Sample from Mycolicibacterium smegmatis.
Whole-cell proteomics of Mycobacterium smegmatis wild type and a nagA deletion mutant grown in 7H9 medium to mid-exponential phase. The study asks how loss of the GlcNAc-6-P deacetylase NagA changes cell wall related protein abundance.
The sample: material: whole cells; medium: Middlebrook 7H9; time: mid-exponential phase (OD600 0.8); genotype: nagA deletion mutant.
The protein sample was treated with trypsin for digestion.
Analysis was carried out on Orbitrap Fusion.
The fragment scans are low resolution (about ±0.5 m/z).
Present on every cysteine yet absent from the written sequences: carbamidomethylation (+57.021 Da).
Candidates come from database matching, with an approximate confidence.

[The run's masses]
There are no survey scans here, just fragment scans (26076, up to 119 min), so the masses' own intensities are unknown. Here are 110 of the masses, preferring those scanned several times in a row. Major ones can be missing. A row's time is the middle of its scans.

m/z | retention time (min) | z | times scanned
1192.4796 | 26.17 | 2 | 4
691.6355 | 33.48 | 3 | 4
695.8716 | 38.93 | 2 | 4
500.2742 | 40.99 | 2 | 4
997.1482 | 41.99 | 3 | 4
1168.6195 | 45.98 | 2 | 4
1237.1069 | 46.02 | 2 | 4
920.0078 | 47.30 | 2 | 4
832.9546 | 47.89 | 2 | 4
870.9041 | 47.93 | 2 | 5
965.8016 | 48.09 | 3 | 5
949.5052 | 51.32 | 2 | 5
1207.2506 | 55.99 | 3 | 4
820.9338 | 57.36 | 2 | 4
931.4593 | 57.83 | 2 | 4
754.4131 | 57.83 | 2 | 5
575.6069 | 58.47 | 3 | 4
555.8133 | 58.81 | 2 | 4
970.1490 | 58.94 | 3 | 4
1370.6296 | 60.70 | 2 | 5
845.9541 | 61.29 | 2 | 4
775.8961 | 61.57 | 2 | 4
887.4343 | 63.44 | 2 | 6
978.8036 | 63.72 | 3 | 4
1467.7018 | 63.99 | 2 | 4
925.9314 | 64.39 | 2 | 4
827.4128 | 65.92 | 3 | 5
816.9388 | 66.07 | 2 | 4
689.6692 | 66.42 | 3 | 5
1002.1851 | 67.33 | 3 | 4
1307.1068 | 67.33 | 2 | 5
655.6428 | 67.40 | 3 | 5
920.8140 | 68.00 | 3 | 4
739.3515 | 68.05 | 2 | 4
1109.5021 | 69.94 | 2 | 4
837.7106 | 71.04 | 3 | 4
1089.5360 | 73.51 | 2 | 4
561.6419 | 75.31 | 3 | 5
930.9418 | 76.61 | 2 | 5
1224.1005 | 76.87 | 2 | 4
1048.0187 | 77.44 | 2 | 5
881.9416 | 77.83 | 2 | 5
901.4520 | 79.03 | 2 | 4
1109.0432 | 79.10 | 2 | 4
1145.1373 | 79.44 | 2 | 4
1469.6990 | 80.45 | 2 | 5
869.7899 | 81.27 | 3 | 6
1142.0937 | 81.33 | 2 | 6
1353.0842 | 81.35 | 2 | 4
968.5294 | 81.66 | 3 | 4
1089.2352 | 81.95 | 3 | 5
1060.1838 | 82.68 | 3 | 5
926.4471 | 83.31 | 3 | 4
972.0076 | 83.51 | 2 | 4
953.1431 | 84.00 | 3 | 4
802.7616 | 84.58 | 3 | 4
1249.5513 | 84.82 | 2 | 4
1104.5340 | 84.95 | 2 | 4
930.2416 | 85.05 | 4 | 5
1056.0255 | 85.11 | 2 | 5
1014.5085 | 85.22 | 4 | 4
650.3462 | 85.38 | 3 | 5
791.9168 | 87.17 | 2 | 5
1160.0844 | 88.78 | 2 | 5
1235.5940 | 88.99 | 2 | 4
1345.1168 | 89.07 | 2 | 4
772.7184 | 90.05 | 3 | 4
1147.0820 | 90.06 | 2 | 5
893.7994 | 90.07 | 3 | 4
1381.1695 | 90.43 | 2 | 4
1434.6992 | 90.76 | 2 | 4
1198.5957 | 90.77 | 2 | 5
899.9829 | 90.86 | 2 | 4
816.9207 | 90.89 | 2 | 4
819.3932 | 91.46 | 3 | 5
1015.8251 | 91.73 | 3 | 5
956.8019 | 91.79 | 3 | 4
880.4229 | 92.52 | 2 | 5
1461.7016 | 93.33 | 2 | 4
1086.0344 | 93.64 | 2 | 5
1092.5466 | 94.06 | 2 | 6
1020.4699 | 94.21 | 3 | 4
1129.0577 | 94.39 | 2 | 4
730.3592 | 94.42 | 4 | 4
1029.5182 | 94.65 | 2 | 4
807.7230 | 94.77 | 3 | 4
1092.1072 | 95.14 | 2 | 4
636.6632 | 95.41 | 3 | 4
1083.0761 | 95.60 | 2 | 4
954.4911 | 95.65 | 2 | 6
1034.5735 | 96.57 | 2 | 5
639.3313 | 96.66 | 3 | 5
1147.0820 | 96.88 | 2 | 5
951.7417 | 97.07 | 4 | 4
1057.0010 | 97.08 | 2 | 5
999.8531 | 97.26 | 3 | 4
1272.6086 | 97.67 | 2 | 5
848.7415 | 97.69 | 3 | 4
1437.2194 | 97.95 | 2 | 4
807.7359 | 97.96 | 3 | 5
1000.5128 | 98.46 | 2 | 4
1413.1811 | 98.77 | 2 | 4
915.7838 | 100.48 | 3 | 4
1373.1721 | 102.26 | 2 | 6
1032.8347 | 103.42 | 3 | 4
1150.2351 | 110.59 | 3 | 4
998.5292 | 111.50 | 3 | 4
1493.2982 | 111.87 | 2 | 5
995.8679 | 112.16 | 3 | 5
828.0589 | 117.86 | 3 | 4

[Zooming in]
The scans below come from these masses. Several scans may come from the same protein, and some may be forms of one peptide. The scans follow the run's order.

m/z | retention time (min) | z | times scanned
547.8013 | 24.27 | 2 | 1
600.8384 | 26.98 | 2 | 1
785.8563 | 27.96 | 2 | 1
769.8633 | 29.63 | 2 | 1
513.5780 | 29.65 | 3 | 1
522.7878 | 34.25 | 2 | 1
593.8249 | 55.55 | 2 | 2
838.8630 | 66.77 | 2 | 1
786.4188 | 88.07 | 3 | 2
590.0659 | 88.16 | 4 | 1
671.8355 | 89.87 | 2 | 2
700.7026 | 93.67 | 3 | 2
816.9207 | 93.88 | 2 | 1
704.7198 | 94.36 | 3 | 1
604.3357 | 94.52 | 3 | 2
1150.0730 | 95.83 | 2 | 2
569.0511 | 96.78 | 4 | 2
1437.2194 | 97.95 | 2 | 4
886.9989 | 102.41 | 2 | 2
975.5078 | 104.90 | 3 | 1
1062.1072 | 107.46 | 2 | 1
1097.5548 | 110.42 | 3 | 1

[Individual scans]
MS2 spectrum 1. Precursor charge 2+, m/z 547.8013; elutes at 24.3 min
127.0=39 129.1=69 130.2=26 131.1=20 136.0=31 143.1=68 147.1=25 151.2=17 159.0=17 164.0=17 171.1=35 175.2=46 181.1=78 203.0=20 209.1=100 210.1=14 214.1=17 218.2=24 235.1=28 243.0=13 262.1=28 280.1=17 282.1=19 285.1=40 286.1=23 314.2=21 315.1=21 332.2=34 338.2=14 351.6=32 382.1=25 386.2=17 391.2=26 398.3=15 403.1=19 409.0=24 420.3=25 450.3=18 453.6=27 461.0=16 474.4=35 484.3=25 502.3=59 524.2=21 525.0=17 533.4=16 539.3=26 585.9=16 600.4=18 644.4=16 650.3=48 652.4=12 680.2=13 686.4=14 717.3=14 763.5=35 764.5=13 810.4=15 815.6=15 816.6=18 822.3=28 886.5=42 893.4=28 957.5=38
Peptide: HAAEIAGINAK
Confidence: 99%
Other candidates: none found
Peaks accounted for: 129.1 -> y1-H2O | 147.1 -> y1 | 181.1 -> a2 | 209.1 -> b2 | 218.2 -> y2 | 262.1 -> b3-H2O | 280.1 -> b3 | 314.2 -> y3-H2O | 332.2 -> y3 | 391.2 -> b4-H2O | 502.3 -> y5 | 650.3 -> b7 | 686.4 -> y7 | 763.5 -> b8 | 764.5 -> b8 iso1 | 815.6 -> y8 | 886.5 -> y9 | 957.5 -> y10

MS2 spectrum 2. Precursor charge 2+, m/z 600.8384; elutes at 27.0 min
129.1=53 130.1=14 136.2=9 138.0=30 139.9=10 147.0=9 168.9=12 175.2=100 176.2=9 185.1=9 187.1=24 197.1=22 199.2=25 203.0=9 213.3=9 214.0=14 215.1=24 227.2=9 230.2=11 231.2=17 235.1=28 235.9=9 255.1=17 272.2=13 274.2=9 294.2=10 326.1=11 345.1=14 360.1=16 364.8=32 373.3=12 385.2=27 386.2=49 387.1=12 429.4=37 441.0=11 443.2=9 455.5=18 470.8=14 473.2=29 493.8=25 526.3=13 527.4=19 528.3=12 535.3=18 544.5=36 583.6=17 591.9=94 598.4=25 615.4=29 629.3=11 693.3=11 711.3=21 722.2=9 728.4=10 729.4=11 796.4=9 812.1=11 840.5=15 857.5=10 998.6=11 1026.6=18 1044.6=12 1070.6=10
Peptide: LTEELAGGVRR
Confidence: 99%
Other candidates: none found
Peaks accounted for: 175.2 -> y1 | 187.1 -> a2 | 197.1 -> b2-H2O | 215.1 -> b2 | 326.1 -> b3-H2O | 364.8 -> y7 2+ | 429.4 -> y8 2+ | 473.2 -> b4 | 493.8 -> y9 2+ | 544.5 -> y5 | 591.9 -> p-H2O 2+ | 598.4 -> y6-NH3 | 615.4 -> y6 | 728.4 -> y7 | 840.5 -> y8-NH3 | 857.5 -> y8 | 1026.6 -> b10 | 1070.6 -> y10-NH3

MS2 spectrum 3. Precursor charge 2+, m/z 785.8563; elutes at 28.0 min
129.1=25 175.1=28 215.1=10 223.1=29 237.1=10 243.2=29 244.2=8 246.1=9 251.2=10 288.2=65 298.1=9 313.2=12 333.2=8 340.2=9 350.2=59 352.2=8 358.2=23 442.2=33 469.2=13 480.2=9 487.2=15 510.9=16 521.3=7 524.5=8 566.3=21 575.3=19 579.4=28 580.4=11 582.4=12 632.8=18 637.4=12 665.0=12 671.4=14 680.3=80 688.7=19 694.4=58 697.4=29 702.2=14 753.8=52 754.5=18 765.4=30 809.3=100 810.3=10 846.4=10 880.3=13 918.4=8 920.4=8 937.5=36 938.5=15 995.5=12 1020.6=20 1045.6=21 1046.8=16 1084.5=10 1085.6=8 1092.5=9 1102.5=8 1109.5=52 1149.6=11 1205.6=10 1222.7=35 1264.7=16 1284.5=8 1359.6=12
Peptide: IEDEM[+15.9949]KDGGYELR
Confidence: 99%
Other candidates: none found
Peaks accounted for: 175.1 -> y1 | 215.1 -> a2 | 243.2 -> b2 | 288.2 -> y2 | 340.2 -> b3-H2O | 358.2 -> b3 | 469.2 -> b4-H2O | 487.2 -> b4 | 637.4 -> y5 | 665.0 -> y11 2+ | 694.4 -> y6 | 809.3 -> y7 | 810.3 -> y7 iso1 | 937.5 -> y8 | 938.5 -> y8 iso1 | 1084.5 -> y9 | 1085.6 -> y9 iso1

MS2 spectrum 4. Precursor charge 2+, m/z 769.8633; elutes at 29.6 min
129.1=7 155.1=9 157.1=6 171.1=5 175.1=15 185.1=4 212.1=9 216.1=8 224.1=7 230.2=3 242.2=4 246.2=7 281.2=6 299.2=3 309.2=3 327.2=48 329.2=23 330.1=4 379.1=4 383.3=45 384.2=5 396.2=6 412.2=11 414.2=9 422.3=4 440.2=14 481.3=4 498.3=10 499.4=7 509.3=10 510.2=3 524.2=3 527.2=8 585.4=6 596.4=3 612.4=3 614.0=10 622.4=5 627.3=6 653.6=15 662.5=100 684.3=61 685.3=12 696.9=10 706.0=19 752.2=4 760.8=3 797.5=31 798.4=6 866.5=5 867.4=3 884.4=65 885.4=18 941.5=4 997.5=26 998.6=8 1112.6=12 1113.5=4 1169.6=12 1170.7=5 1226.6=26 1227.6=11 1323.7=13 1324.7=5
Peptide: GASPGGDLSIGEDHAR
Confidence: 99%
Other candidates: none found
Peaks accounted for: 129.1 -> b2 | 157.1 -> y1-H2O | 175.1 -> y1 | 216.1 -> b3 | 246.2 -> y2 | 383.3 -> y3 | 384.2 -> y3 iso1 | 481.3 -> y4-NH3 | 498.3 -> y4 | 524.2 -> b7-H2O | 585.4 -> y11 2+ | 614.0 -> y12 2+ | 627.3 -> y5 | 653.6 -> y13-H2O 2+ | 662.5 -> y13 2+ | 684.3 -> y6 | 685.3 -> y6 iso1 | 696.9 -> y14-H2O 2+ | 706.0 -> y14 2+ | 760.8 -> p-H2O 2+ | 797.5 -> y7 | 798.4 -> y7 iso1 | 866.5 -> y8-H2O | 884.4 -> y8 | 885.4 -> y8 iso1 | 997.5 -> y9 | 998.6 -> y9 iso1 | 1112.6 -> y10 | 1113.5 -> y10 iso1 | 1169.6 -> y11 | 1170.7 -> y11 iso1 | 1226.6 -> y12 | 1227.6 -> y12 iso1 | 1323.7 -> y13 | 1324.7 -> y13 iso1

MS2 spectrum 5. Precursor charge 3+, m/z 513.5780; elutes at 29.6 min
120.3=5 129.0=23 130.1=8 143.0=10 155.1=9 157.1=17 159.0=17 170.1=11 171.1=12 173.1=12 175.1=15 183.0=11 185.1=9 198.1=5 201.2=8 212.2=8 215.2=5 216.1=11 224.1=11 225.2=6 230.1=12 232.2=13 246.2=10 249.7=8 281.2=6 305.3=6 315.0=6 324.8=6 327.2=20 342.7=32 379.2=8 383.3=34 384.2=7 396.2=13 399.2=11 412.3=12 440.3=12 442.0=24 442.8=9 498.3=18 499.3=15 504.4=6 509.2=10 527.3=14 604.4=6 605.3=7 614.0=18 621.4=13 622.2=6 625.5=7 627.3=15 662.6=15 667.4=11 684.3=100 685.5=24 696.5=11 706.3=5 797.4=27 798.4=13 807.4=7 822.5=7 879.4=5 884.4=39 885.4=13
The same neutral mass as scan 4, in a different charge state and at about the same time. Recurring here: that scan's y3, y4, y5, y6, y7, y8, y12 2+ and y13 2+.
Peptide: GASPGGDLSIGEDHAR
Confidence: 99%
Other candidates: none found
Peaks accounted for: 129.0 -> b2 | 157.1 -> y1-H2O or b4 2+ | 175.1 -> y1 | 198.1 -> b3-H2O | 216.1 -> b3 | 246.2 -> y2 | 249.7 -> y4 2+ | 342.7 -> y6 2+ | 383.3 -> y3 | 384.2 -> y3 iso1 | 399.2 -> a6 or y7 2+ | 442.8 -> y8 2+ | 498.3 -> y4 | 614.0 -> y12 2+ | 627.3 -> y5 | 662.6 -> y13 2+ | 684.3 -> y6 | 685.5 -> y6 iso1 | 797.4 -> y7 | 798.4 -> y7 iso1 | 884.4 -> y8 | 885.4 -> y8 iso1

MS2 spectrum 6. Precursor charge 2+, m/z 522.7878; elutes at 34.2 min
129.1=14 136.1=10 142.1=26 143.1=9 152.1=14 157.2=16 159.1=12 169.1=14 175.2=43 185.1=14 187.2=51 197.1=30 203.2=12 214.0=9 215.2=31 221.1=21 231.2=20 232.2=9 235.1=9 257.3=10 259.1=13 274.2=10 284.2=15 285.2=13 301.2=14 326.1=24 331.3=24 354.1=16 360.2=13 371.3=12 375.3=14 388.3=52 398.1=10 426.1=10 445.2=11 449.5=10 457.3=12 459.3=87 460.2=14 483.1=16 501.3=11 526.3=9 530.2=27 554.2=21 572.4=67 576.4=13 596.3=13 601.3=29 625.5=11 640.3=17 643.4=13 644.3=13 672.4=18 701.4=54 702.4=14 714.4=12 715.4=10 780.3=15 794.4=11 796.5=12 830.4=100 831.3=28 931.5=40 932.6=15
Relative to scan 2, this peptide measures about 156.10 Da lighter. The peaks in common include scan 2's b2 and y1. Shifted by that mass: that scan's y5 to 388.3 (y4 here), y6 to 459.3 (y5 here), y7 to 572.4 (y6 here), y8 to 701.4 (y7 here).
Peptide: LTEELAGGVR
Confidence: 99%
Other candidates: none found
Peaks accounted for: 157.2 -> y1-H2O | 175.2 -> y1 | 187.2 -> a2 | 197.1 -> b2-H2O | 215.2 -> b2 | 274.2 -> y2 | 326.1 -> b3-H2O | 331.3 -> y3 | 371.3 -> y4-NH3 | 388.3 -> y4 | 445.2 -> a4 | 459.3 -> y5 | 460.2 -> y5 iso1 | 572.4 -> y6 | 701.4 -> y7 | 702.4 -> y7 iso1 | 714.4 -> b7 | 830.4 -> y8 | 831.3 -> y8 iso1 | 931.5 -> y9 | 932.6 -> y9 iso1

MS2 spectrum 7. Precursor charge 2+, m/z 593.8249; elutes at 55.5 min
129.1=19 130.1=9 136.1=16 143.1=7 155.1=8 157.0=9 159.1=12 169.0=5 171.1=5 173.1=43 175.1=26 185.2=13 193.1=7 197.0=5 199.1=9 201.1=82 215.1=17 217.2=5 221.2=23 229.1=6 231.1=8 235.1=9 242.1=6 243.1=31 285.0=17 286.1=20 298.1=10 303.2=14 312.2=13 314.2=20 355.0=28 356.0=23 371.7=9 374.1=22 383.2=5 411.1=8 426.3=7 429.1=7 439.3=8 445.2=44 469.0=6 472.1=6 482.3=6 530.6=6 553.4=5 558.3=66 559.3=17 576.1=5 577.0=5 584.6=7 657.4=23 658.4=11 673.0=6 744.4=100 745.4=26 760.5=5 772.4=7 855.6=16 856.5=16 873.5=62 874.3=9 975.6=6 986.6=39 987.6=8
Peptide: AELESVLAAGAR
Confidence: 99%
Other candidates: none found
Peaks accounted for: 157.0 -> y1-H2O | 173.1 -> a2 | 175.1 -> y1 | 201.1 -> b2 | 229.1 -> y2-NH3 | 286.1 -> a3 or y3-NH3 | 303.2 -> y3 | 314.2 -> b3 | 374.1 -> y4 | 445.2 -> y5 | 558.3 -> y6 | 559.3 -> y6 iso1 | 657.4 -> y7 | 658.4 -> y7 iso1 | 744.4 -> y8 | 745.4 -> y8 iso1 | 856.5 -> y9-NH3 or a9 | 873.5 -> y9 | 874.3 -> y9 iso1 | 986.6 -> y10 | 987.6 -> y10 iso1

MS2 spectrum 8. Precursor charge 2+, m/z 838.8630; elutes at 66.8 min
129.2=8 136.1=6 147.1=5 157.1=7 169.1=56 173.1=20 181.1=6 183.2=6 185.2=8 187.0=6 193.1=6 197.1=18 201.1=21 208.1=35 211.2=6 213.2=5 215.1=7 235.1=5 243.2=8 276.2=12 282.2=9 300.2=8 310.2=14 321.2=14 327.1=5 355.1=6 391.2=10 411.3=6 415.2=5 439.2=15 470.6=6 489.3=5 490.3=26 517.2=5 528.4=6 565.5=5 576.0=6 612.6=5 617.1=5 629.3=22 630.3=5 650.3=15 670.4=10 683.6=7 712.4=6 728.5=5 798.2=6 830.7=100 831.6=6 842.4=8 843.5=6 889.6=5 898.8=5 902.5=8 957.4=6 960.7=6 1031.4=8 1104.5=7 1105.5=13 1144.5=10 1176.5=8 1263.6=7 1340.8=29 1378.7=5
Peptide: AEVDSAFDNYEFNR
Confidence: 99%
Other candidates: none found
Peaks accounted for: 136.1 -> immonium Y | 157.1 -> y1-H2O | 173.1 -> a2 | 183.2 -> b2-H2O | 201.1 -> b2 | 282.2 -> b3-H2O | 300.2 -> b3 | 415.2 -> b4 | 565.5 -> y4 | 728.5 -> y5 | 830.7 -> p-NH3 2+ | 842.4 -> y6 | 843.5 -> y6 iso1 | 957.4 -> y7 | 1104.5 -> y8

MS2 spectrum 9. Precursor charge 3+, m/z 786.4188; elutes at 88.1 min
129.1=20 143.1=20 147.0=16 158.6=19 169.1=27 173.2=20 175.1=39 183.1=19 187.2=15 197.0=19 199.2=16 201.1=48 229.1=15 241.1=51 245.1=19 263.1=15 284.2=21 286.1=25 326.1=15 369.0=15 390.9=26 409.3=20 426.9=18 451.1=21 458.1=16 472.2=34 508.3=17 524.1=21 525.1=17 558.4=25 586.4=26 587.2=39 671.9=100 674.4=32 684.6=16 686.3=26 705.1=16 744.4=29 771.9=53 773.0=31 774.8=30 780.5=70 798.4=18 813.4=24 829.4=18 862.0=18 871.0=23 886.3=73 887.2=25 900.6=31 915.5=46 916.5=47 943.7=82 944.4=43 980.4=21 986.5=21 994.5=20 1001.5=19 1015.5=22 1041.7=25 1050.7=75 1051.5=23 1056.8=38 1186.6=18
Compared with scan 7, this peptide measures about 1170.60 Da heavier. The peaks in common include scan 7's y1, y6, y8 and y10.
Peptide: TRVDDLLSDRAELESVLAAGAR
Confidence: 99%
Other candidates: none found
Peaks accounted for: 175.1 -> y1 | 229.1 -> y2-NH3 | 241.1 -> b2-NH3 | 286.1 -> y3-NH3 | 458.1 -> b12 3+ | 472.2 -> b4 | 508.3 -> b9 2+ | 558.4 -> y6 | 586.4 -> b10 2+ | 587.2 -> b5 | 671.9 -> y13 2+ | 686.3 -> b12 2+ | 744.4 -> y8 | 780.5 -> p-H2O 3+ | 798.4 -> b14-H2O 2+ | 813.4 -> b7 | 829.4 -> y16 2+ | 886.3 -> y17 2+ | 900.6 -> b16 2+ | 943.7 -> y18 2+ | 986.5 -> y10 | 1001.5 -> y19 2+ | 1015.5 -> b9 | 1041.7 -> y20-H2O 2+ | 1050.7 -> y20 2+ | 1056.8 -> b20 2+ | 1186.6 -> y12

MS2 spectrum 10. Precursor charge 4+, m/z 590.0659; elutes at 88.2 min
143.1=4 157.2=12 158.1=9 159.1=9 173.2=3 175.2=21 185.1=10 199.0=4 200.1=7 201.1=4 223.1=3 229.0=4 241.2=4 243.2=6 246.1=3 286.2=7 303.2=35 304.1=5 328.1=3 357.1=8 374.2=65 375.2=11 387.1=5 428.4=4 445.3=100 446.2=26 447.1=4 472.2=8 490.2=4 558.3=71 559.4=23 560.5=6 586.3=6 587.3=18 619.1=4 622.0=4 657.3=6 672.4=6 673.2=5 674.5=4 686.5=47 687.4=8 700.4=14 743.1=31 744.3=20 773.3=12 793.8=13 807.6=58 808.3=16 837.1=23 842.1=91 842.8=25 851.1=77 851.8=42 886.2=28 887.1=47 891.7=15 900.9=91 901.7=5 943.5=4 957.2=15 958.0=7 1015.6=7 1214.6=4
Same neutral mass as scan 9, at another charge and at about the same time. Shared peaks include that scan's b9, b10 2+, b12 2+, b16 2+, y1, y6, y17 2+ and y18 2+.
Peptide: TRVDDLLSDRAELESVLAAGAR
Confidence: 99%
Other candidates: none found
Peaks accounted for: 157.2 -> y1-H2O | 175.2 -> y1 | 223.1 -> y5 2+ | 241.2 -> b2-NH3 | 246.1 -> y2 | 286.2 -> y3-NH3 | 303.2 -> y3 | 374.2 -> y4 | 375.2 -> y4 iso1 | 445.3 -> y5 | 446.2 -> y5 iso1 | 472.2 -> b4 | 558.3 -> y6 | 586.3 -> b10 2+ | 587.3 -> b5 | 622.0 -> b11 2+ | 657.3 -> y7 | 686.5 -> b12 2+ | 700.4 -> b6 | 743.1 -> b13 2+ | 773.3 -> y15 2+ | 807.6 -> b14 2+ | 842.1 -> b15-H2O 2+ | 851.1 -> b15 2+ | 886.2 -> y17 2+ | 891.7 -> b16-H2O 2+ | 900.9 -> b16 2+ | 943.5 -> y18 2+ | 957.2 -> b17 2+ | 1015.6 -> b9

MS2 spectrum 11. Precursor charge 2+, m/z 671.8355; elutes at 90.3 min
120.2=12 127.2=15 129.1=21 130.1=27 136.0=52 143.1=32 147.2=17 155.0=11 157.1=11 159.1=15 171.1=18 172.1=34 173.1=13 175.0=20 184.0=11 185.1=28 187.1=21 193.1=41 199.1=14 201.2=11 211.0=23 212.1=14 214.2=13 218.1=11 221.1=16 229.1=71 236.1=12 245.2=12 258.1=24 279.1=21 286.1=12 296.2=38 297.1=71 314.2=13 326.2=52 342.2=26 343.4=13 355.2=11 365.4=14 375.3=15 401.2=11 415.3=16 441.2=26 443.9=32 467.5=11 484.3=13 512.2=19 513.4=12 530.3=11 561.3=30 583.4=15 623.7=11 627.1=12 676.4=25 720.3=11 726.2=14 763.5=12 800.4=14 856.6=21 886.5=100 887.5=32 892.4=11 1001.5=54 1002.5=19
Peptide: GNGIDPLDWVEK
Confidence: 99%
Other candidates: none found
Peaks accounted for: 129.1 -> y1-H2O | 130.1 -> y1-NH3 | 147.2 -> y1 | 155.0 -> b2-NH3 | 159.1 -> immonium W | 172.1 -> b2 | 201.2 -> a3 | 211.0 -> b3-H2O | 229.1 -> b3 | 258.1 -> y2-H2O | 314.2 -> a4 | 342.2 -> b4 | 375.3 -> y3 | 443.9 -> y7 2+ | 561.3 -> y4 | 676.4 -> y5 | 886.5 -> y7 | 887.5 -> y7 iso1 | 1001.5 -> y8 | 1002.5 -> y8 iso1

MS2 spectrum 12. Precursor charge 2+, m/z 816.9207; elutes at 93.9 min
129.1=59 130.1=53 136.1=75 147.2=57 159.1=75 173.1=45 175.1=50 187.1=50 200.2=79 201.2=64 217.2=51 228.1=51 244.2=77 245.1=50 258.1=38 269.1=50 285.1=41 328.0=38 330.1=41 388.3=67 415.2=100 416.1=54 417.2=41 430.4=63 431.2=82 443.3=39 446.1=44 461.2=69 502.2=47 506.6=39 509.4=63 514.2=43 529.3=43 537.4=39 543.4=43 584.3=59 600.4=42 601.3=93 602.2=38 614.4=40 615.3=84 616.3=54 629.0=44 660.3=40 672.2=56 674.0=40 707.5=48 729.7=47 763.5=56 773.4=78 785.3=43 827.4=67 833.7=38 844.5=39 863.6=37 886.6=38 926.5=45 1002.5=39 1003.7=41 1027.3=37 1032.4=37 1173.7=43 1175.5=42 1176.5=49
Peptide: FPDTFVVPEPM[+15.9949]IPK
Confidence: 99%
Other candidates: none found
Peaks accounted for: 129.1 -> y1-H2O | 147.2 -> y1 | 217.2 -> a2 | 244.2 -> y2 | 461.2 -> b4 | 601.3 -> y5 | 602.2 -> y5 iso1 | 707.5 -> b6 | 827.4 -> y7 | 926.5 -> y8 | 1032.4 -> b9

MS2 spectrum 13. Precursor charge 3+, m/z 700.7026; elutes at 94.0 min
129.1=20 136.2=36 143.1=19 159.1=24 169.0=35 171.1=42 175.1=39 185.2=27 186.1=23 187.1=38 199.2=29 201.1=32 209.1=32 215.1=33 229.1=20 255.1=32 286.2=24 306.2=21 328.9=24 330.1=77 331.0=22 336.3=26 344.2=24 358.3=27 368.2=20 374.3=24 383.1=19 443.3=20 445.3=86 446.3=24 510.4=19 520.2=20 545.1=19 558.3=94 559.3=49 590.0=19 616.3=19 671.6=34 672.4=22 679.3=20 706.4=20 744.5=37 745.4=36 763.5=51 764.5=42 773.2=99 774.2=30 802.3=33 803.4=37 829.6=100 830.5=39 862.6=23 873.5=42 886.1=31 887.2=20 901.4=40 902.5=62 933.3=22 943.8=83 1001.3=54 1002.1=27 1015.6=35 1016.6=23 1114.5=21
Relative to scan 10, this peptide measures about 257.15 Da lighter. The peaks in common include scan 10's y1, y4, y5, y6, y15 2+, y17 2+ and y18 2+. Moved by the same mass, divided by the ion's charge: scan 10's b4 to 215.1 (b2 here), b5 to 330.1 (b3 here), b6 to 443.3 (b4 here), b14 2+ to 679.3 (b12 2+ here).
Peptide: VDDLLSDRAELESVLAAGAR
Confidence: 99%
Other candidates: none found
Peaks accounted for: 175.1 -> y1 | 187.1 -> a2 | 215.1 -> b2 | 229.1 -> y2-NH3 | 286.2 -> y3-NH3 | 330.1 -> b3 | 374.3 -> y4 | 443.3 -> b4 | 445.3 -> y5 | 446.3 -> y5 iso1 | 558.3 -> y6 | 679.3 -> b12 2+ | 744.5 -> y8 | 773.2 -> y15 2+ | 829.6 -> y16 2+ | 873.5 -> y9 | 886.1 -> y17 2+ | 943.8 -> y18 2+ | 1001.3 -> y19 2+ | 1114.5 -> b10

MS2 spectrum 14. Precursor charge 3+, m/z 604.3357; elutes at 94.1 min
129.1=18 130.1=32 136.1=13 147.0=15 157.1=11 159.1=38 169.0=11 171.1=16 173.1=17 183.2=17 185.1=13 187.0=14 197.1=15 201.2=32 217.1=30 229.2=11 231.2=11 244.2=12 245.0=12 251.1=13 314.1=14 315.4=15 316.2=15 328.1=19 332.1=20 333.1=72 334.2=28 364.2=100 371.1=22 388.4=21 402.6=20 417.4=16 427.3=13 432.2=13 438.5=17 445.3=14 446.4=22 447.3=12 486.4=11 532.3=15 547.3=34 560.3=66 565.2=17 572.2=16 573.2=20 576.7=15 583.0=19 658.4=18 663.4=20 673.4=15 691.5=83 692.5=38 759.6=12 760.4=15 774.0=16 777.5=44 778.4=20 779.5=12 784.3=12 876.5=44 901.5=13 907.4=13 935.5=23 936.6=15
Peptide: LLHPVMPFVTETLWK
Confidence: 99%
Other candidates: none found
Peaks accounted for: 129.1 -> y1-H2O | 130.1 -> y1-NH3 | 147.0 -> y1 | 159.1 -> immonium W | 231.2 -> b4 2+ | 333.1 -> y2 | 364.2 -> b3 | 446.4 -> y3 | 547.3 -> y4 | 560.3 -> b5 | 658.4 -> y5-H2O | 663.4 -> a6 | 673.4 -> b6-H2O | 691.5 -> b6 | 692.5 -> b6 iso1 | 760.4 -> y6-NH3 | 777.5 -> y6 | 778.4 -> y6 iso1 | 876.5 -> y7 | 935.5 -> b8 | 936.6 -> b8 iso1

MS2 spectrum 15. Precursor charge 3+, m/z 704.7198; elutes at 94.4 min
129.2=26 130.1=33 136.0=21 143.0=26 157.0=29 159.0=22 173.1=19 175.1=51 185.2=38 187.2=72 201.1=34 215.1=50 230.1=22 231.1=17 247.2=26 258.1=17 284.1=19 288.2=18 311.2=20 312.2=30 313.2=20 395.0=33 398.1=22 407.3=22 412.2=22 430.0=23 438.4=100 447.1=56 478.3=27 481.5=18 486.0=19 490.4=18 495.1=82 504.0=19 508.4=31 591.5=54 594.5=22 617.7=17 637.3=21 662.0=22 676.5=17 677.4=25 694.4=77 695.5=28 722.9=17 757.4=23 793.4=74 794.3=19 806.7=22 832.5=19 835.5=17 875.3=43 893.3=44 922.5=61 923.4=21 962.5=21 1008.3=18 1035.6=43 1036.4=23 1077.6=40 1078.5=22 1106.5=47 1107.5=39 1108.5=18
Peptide: HGLVALTNSLALEVGEYGIR
Confidence: 99%
Other candidates: none found
Peaks accounted for: 136.0 -> immonium Y | 157.0 -> y1-H2O | 173.1 -> y3 2+ | 175.1 -> y1 | 288.2 -> y2 | 407.3 -> b4 | 478.3 -> b5 | 504.0 -> b10 2+ | 508.4 -> y4 | 591.5 -> b6 | 637.3 -> y5 | 677.4 -> y6-NH3 | 694.4 -> y6 | 695.5 -> y6 iso1 | 793.4 -> y7 | 794.3 -> y7 iso1 | 922.5 -> y8 | 923.4 -> y8 iso1 | 1035.6 -> y9 | 1036.4 -> y9 iso1 | 1077.6 -> b11 | 1078.5 -> b11 iso1 | 1106.5 -> y10 | 1107.5 -> y10 iso1

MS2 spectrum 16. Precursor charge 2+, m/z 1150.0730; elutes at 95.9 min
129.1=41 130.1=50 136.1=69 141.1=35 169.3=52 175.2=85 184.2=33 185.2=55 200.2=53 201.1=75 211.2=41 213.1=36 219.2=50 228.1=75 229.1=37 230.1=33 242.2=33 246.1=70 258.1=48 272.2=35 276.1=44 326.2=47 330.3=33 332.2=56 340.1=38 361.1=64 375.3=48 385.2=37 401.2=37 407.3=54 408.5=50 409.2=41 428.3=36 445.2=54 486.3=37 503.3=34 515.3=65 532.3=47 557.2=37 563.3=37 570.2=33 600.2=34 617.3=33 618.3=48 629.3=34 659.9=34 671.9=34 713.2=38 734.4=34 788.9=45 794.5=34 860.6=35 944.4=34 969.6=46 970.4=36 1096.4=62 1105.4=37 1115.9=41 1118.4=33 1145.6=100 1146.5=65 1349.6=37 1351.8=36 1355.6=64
Peptide: FALMNGAAPAPLPAASELTDADR
Confidence: 90%
Other candidates: none found
Peaks accounted for: 175.2 -> y1 | 201.1 -> b2-H2O | 219.2 -> b2 | 332.2 -> b3 | 361.1 -> y3 | 445.2 -> b4-H2O | 617.3 -> b6-NH3 | 944.4 -> b10 | 1145.6 -> y11 | 1146.5 -> y11 iso1 | 1355.6 -> y13

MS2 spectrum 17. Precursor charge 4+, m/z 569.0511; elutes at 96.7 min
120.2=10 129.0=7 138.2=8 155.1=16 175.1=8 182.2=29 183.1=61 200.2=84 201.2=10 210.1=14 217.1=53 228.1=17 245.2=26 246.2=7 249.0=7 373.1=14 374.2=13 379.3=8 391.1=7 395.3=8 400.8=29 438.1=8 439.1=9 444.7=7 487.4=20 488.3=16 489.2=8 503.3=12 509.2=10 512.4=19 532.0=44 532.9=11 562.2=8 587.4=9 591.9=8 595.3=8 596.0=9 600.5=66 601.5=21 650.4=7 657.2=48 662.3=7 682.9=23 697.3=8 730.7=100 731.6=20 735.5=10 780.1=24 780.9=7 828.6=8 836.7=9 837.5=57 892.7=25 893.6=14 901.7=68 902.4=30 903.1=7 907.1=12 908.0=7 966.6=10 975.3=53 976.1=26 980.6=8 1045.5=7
Peptide: QVPFENVFLHGLIRDEFGR
Confidence: 99%
Other candidates: none found
Peaks accounted for: 120.2 -> immonium F | 175.1 -> y1 | 200.2 -> a2 | 379.3 -> y3 | 532.0 -> y9 2+ | 600.5 -> y10 2+ | 657.2 -> y11 2+ | 730.7 -> y12 2+ | 780.1 -> y13 2+ | 892.7 -> y7 | 893.6 -> y7 iso1 | 901.7 -> y15 2+ | 975.3 -> y16 2+

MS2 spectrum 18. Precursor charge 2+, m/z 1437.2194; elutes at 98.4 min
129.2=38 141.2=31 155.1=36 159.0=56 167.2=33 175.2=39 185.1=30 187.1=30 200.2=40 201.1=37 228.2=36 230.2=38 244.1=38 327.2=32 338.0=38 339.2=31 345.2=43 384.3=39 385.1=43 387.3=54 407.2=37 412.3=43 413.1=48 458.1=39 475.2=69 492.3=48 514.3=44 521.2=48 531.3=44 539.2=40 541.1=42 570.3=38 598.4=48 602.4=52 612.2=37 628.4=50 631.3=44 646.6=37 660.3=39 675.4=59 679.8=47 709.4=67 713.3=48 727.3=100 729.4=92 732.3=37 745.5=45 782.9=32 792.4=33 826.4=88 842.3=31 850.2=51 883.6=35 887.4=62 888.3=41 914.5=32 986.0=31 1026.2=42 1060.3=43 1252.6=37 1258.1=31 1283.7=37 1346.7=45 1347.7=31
Peptide: TLTGGESVVVATWPEPSGFAPDTVATQR
Confidence: 90%
Other candidates: none found
Peaks accounted for: 159.0 -> immonium W | 175.2 -> y1 | 187.1 -> a2 | 412.3 -> b5-H2O | 475.2 -> y4 | 675.4 -> y6 | 727.3 -> b8-H2O | 745.5 -> b8 | 826.4 -> b9-H2O | 887.4 -> y8 | 888.3 -> y8 iso1 | 1283.7 -> b13-H2O | 1346.7 -> y13 | 1347.7 -> y13 iso1

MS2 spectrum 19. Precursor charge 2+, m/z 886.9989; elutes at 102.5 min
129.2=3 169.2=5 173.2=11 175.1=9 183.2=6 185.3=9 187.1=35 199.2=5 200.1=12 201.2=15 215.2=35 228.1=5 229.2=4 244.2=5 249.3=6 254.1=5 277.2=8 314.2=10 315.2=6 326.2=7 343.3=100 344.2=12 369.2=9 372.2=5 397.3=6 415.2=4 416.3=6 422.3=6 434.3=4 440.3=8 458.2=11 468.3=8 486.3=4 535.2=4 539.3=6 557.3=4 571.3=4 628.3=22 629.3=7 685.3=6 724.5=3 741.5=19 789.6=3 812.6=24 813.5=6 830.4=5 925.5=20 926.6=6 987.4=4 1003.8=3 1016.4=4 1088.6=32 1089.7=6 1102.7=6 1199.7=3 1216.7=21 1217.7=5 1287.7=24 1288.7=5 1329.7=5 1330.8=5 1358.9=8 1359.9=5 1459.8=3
Peptide: TLVTAAQYLALGIDPAR
Confidence: 99%
Other candidates: none found
Peaks accounted for: 175.1 -> y1 | 187.1 -> a2 | 215.2 -> b2 | 314.2 -> b3 | 326.2 -> y3-NH3 | 343.3 -> y3 | 397.3 -> b4-H2O | 415.2 -> b4 | 440.3 -> y4-H2O | 458.2 -> y4 | 468.3 -> b5-H2O | 486.3 -> b5 | 539.3 -> b6-H2O | 557.3 -> b6 | 571.3 -> y5 | 628.3 -> y6 | 629.3 -> y6 iso1 | 685.3 -> b7 | 724.5 -> y7-NH3 | 741.5 -> y7 | 812.6 -> y8 | 813.5 -> y8 iso1 | 830.4 -> b8-H2O | 925.5 -> y9 | 926.6 -> y9 iso1 | 1088.6 -> y10 | 1089.7 -> y10 iso1 | 1199.7 -> y11-NH3 | 1216.7 -> y11 | 1217.7 -> y11 iso1 | 1287.7 -> y12 | 1288.7 -> y12 iso1 | 1358.9 -> y13 | 1359.9 -> y13 iso1 | 1459.8 -> y14

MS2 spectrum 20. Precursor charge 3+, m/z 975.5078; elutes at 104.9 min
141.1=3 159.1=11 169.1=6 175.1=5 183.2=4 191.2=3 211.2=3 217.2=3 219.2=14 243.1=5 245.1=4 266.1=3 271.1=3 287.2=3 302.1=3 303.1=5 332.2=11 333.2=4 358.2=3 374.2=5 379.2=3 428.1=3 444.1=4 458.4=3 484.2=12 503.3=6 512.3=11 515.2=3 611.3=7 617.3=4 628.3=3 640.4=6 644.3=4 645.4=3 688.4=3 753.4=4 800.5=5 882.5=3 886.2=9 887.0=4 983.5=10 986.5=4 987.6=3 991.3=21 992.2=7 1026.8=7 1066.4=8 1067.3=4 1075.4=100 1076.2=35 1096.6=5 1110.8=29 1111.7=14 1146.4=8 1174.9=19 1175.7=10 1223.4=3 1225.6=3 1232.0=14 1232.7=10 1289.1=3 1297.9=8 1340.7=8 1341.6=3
Against scan 16, this peptide measures about 625.37 Da heavier. Recurring here: scan 16's b2, b3 and y1. Shifted by that mass: scan 16's y3 to 986.5 (y8 here).
Peptide: FALMNGAAPAPLPAASELTDADRWILGR
Confidence: 99%
Other candidates: none found
Peaks accounted for: 159.1 -> immonium W | 175.1 -> y1 | 191.2 -> a2 | 219.2 -> b2 | 332.2 -> b3 | 617.3 -> b6-NH3 | 644.3 -> y5 | 800.5 -> y6 | 886.2 -> y16 2+ | 986.5 -> y8 | 987.6 -> y8 iso1 | 991.3 -> y18 2+ | 1026.8 -> y19 2+ | 1075.4 -> y20 2+ | 1110.8 -> y21 2+ | 1146.4 -> y22 2+ | 1174.9 -> y23 2+ | 1232.0 -> y24 2+

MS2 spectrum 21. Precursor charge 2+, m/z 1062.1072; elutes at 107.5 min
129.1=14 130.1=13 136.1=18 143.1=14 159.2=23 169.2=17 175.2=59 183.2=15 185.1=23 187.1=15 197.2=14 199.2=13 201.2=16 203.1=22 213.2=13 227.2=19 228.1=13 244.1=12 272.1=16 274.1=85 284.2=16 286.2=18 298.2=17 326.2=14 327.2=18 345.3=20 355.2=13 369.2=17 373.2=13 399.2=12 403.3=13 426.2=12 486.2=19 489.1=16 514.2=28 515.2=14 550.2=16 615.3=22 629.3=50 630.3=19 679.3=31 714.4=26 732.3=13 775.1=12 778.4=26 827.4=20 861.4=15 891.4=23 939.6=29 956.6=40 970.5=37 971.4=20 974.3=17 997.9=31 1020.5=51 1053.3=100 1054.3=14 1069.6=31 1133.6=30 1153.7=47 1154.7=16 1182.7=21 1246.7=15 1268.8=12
Peptide: ERLDDLLDTIPLATVALVR
Confidence: 99%
Other candidates: none found
Peaks accounted for: 175.2 -> y1 | 274.1 -> y2 | 286.2 -> b2 | 369.2 -> y3-H2O | 399.2 -> b3 | 486.2 -> a4 | 514.2 -> b4 | 629.3 -> b5 | 630.3 -> b5 iso1 | 714.4 -> a6 | 827.4 -> a7 | 939.6 -> y9 | 970.5 -> b8 | 971.4 -> b8 iso1 | 997.9 -> y18 2+ | 1053.3 -> p-H2O 2+ | 1153.7 -> y11 | 1154.7 -> y11 iso1 | 1268.8 -> y12

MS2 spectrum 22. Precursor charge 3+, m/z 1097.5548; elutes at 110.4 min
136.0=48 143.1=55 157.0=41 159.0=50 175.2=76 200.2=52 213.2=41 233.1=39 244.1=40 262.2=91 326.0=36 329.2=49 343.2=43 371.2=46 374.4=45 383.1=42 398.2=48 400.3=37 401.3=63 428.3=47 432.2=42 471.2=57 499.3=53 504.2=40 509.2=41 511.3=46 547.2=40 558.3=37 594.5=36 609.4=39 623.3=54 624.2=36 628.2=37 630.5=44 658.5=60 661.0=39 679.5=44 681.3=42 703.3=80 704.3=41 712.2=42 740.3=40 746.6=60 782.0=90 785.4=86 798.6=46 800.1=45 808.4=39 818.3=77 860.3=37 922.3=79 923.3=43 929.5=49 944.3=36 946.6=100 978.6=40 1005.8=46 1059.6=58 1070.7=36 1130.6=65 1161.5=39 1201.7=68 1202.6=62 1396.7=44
Peptide: SGEQAAQIGSYSDGVIVGSALVAALQDGVDAVSR
Confidence: 90%
Other candidates: none found
Peaks accounted for: 136.0 -> immonium Y | 175.2 -> y1 | 262.2 -> y2 | 432.2 -> y4 | 547.2 -> y5 | 703.3 -> y7 | 704.3 -> y7 iso1 | 785.4 -> b8 | 818.3 -> y8 | 860.3 -> b18 2+ | 929.5 -> b10 | 946.6 -> y9 | 1059.6 -> y10 | 1130.6 -> y11 | 1161.5 -> b12-H2O | 1201.7 -> y12 | 1202.6 -> y12 iso1

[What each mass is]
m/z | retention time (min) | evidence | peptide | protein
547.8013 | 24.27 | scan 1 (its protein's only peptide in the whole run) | HAAEIAGINAK | Ribose/xylose/arabinose/galactoside ABC-type transport systems, permease components (A0QYB6) (rests on one peptide)
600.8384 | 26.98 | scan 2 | LTEELAGGVRR | trpA
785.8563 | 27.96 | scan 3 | IEDEM[+15.9949]KDGGYELR | hspX
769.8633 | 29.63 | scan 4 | GASPGGDLSIGEDHAR | valS
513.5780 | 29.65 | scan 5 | GASPGGDLSIGEDHAR | valS
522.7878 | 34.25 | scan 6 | LTEELAGGVR | trpA
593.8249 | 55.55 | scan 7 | AELESVLAAGAR | trpS
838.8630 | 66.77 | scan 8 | AEVDSAFDNYEFNR | valS
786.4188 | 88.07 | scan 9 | TRVDDLLSDRAELESVLAAGAR | trpS
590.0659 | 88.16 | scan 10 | TRVDDLLSDRAELESVLAAGAR | trpS
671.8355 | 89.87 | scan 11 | GNGIDPLDWVEK | valS
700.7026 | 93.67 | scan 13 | VDDLLSDRAELESVLAAGAR | trpS
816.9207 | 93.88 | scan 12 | FPDTFVVPEPM[+15.9949]IPK | trpS
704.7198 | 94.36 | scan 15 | HGLVALTNSLALEVGEYGIR | Short-chain dehydrogenase/reductase (I7FG49)
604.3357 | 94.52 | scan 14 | LLHPVMPFVTETLWK | valS
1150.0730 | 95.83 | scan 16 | FALMNGAAPAPLPAASELTDADR | valS
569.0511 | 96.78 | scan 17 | QVPFENVFLHGLIRDEFGR | valS
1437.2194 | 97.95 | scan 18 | TLTGGESVVVATWPEPSGFAPDTVATQR | valS
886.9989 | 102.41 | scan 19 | TLVTAAQYLALGIDPAR | trpS
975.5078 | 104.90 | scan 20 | FALMNGAAPAPLPAASELTDADRWILGR | valS
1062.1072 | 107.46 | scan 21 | ERLDDLLDTIPLATVALVR | Pyridoxamine 5'-phosphate oxidase-related, FMN-binding protein (I7G6H0)
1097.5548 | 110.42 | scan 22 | SGEQAAQIGSYSDGVIVGSALVAALQDGVDAVSR | trpA

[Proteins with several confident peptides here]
- Scans 2, 6 and 22: 3 peptides of Tryptophan synthase alpha chain (trpA, I7FLJ2). These scans cover residues 214-258 of its 262 residues.
- Scans 4, 5, 8, 11, 14, 16, 17, 18 and 20: 8 peptides of Valine--tRNA ligase (valS, I7G5N8). These scans cover residues 521-539, 546-557, 570-585, 600-627, 633-646 and 695-737 of its 872 residues.
- Scans 7, 9, 10, 12, 13 and 19: 5 peptides of Tryptophan--tRNA ligase (trpS, A0QSZ6). These scans cover residues 64-80, 173-186 and 293-314 of its 338 residues.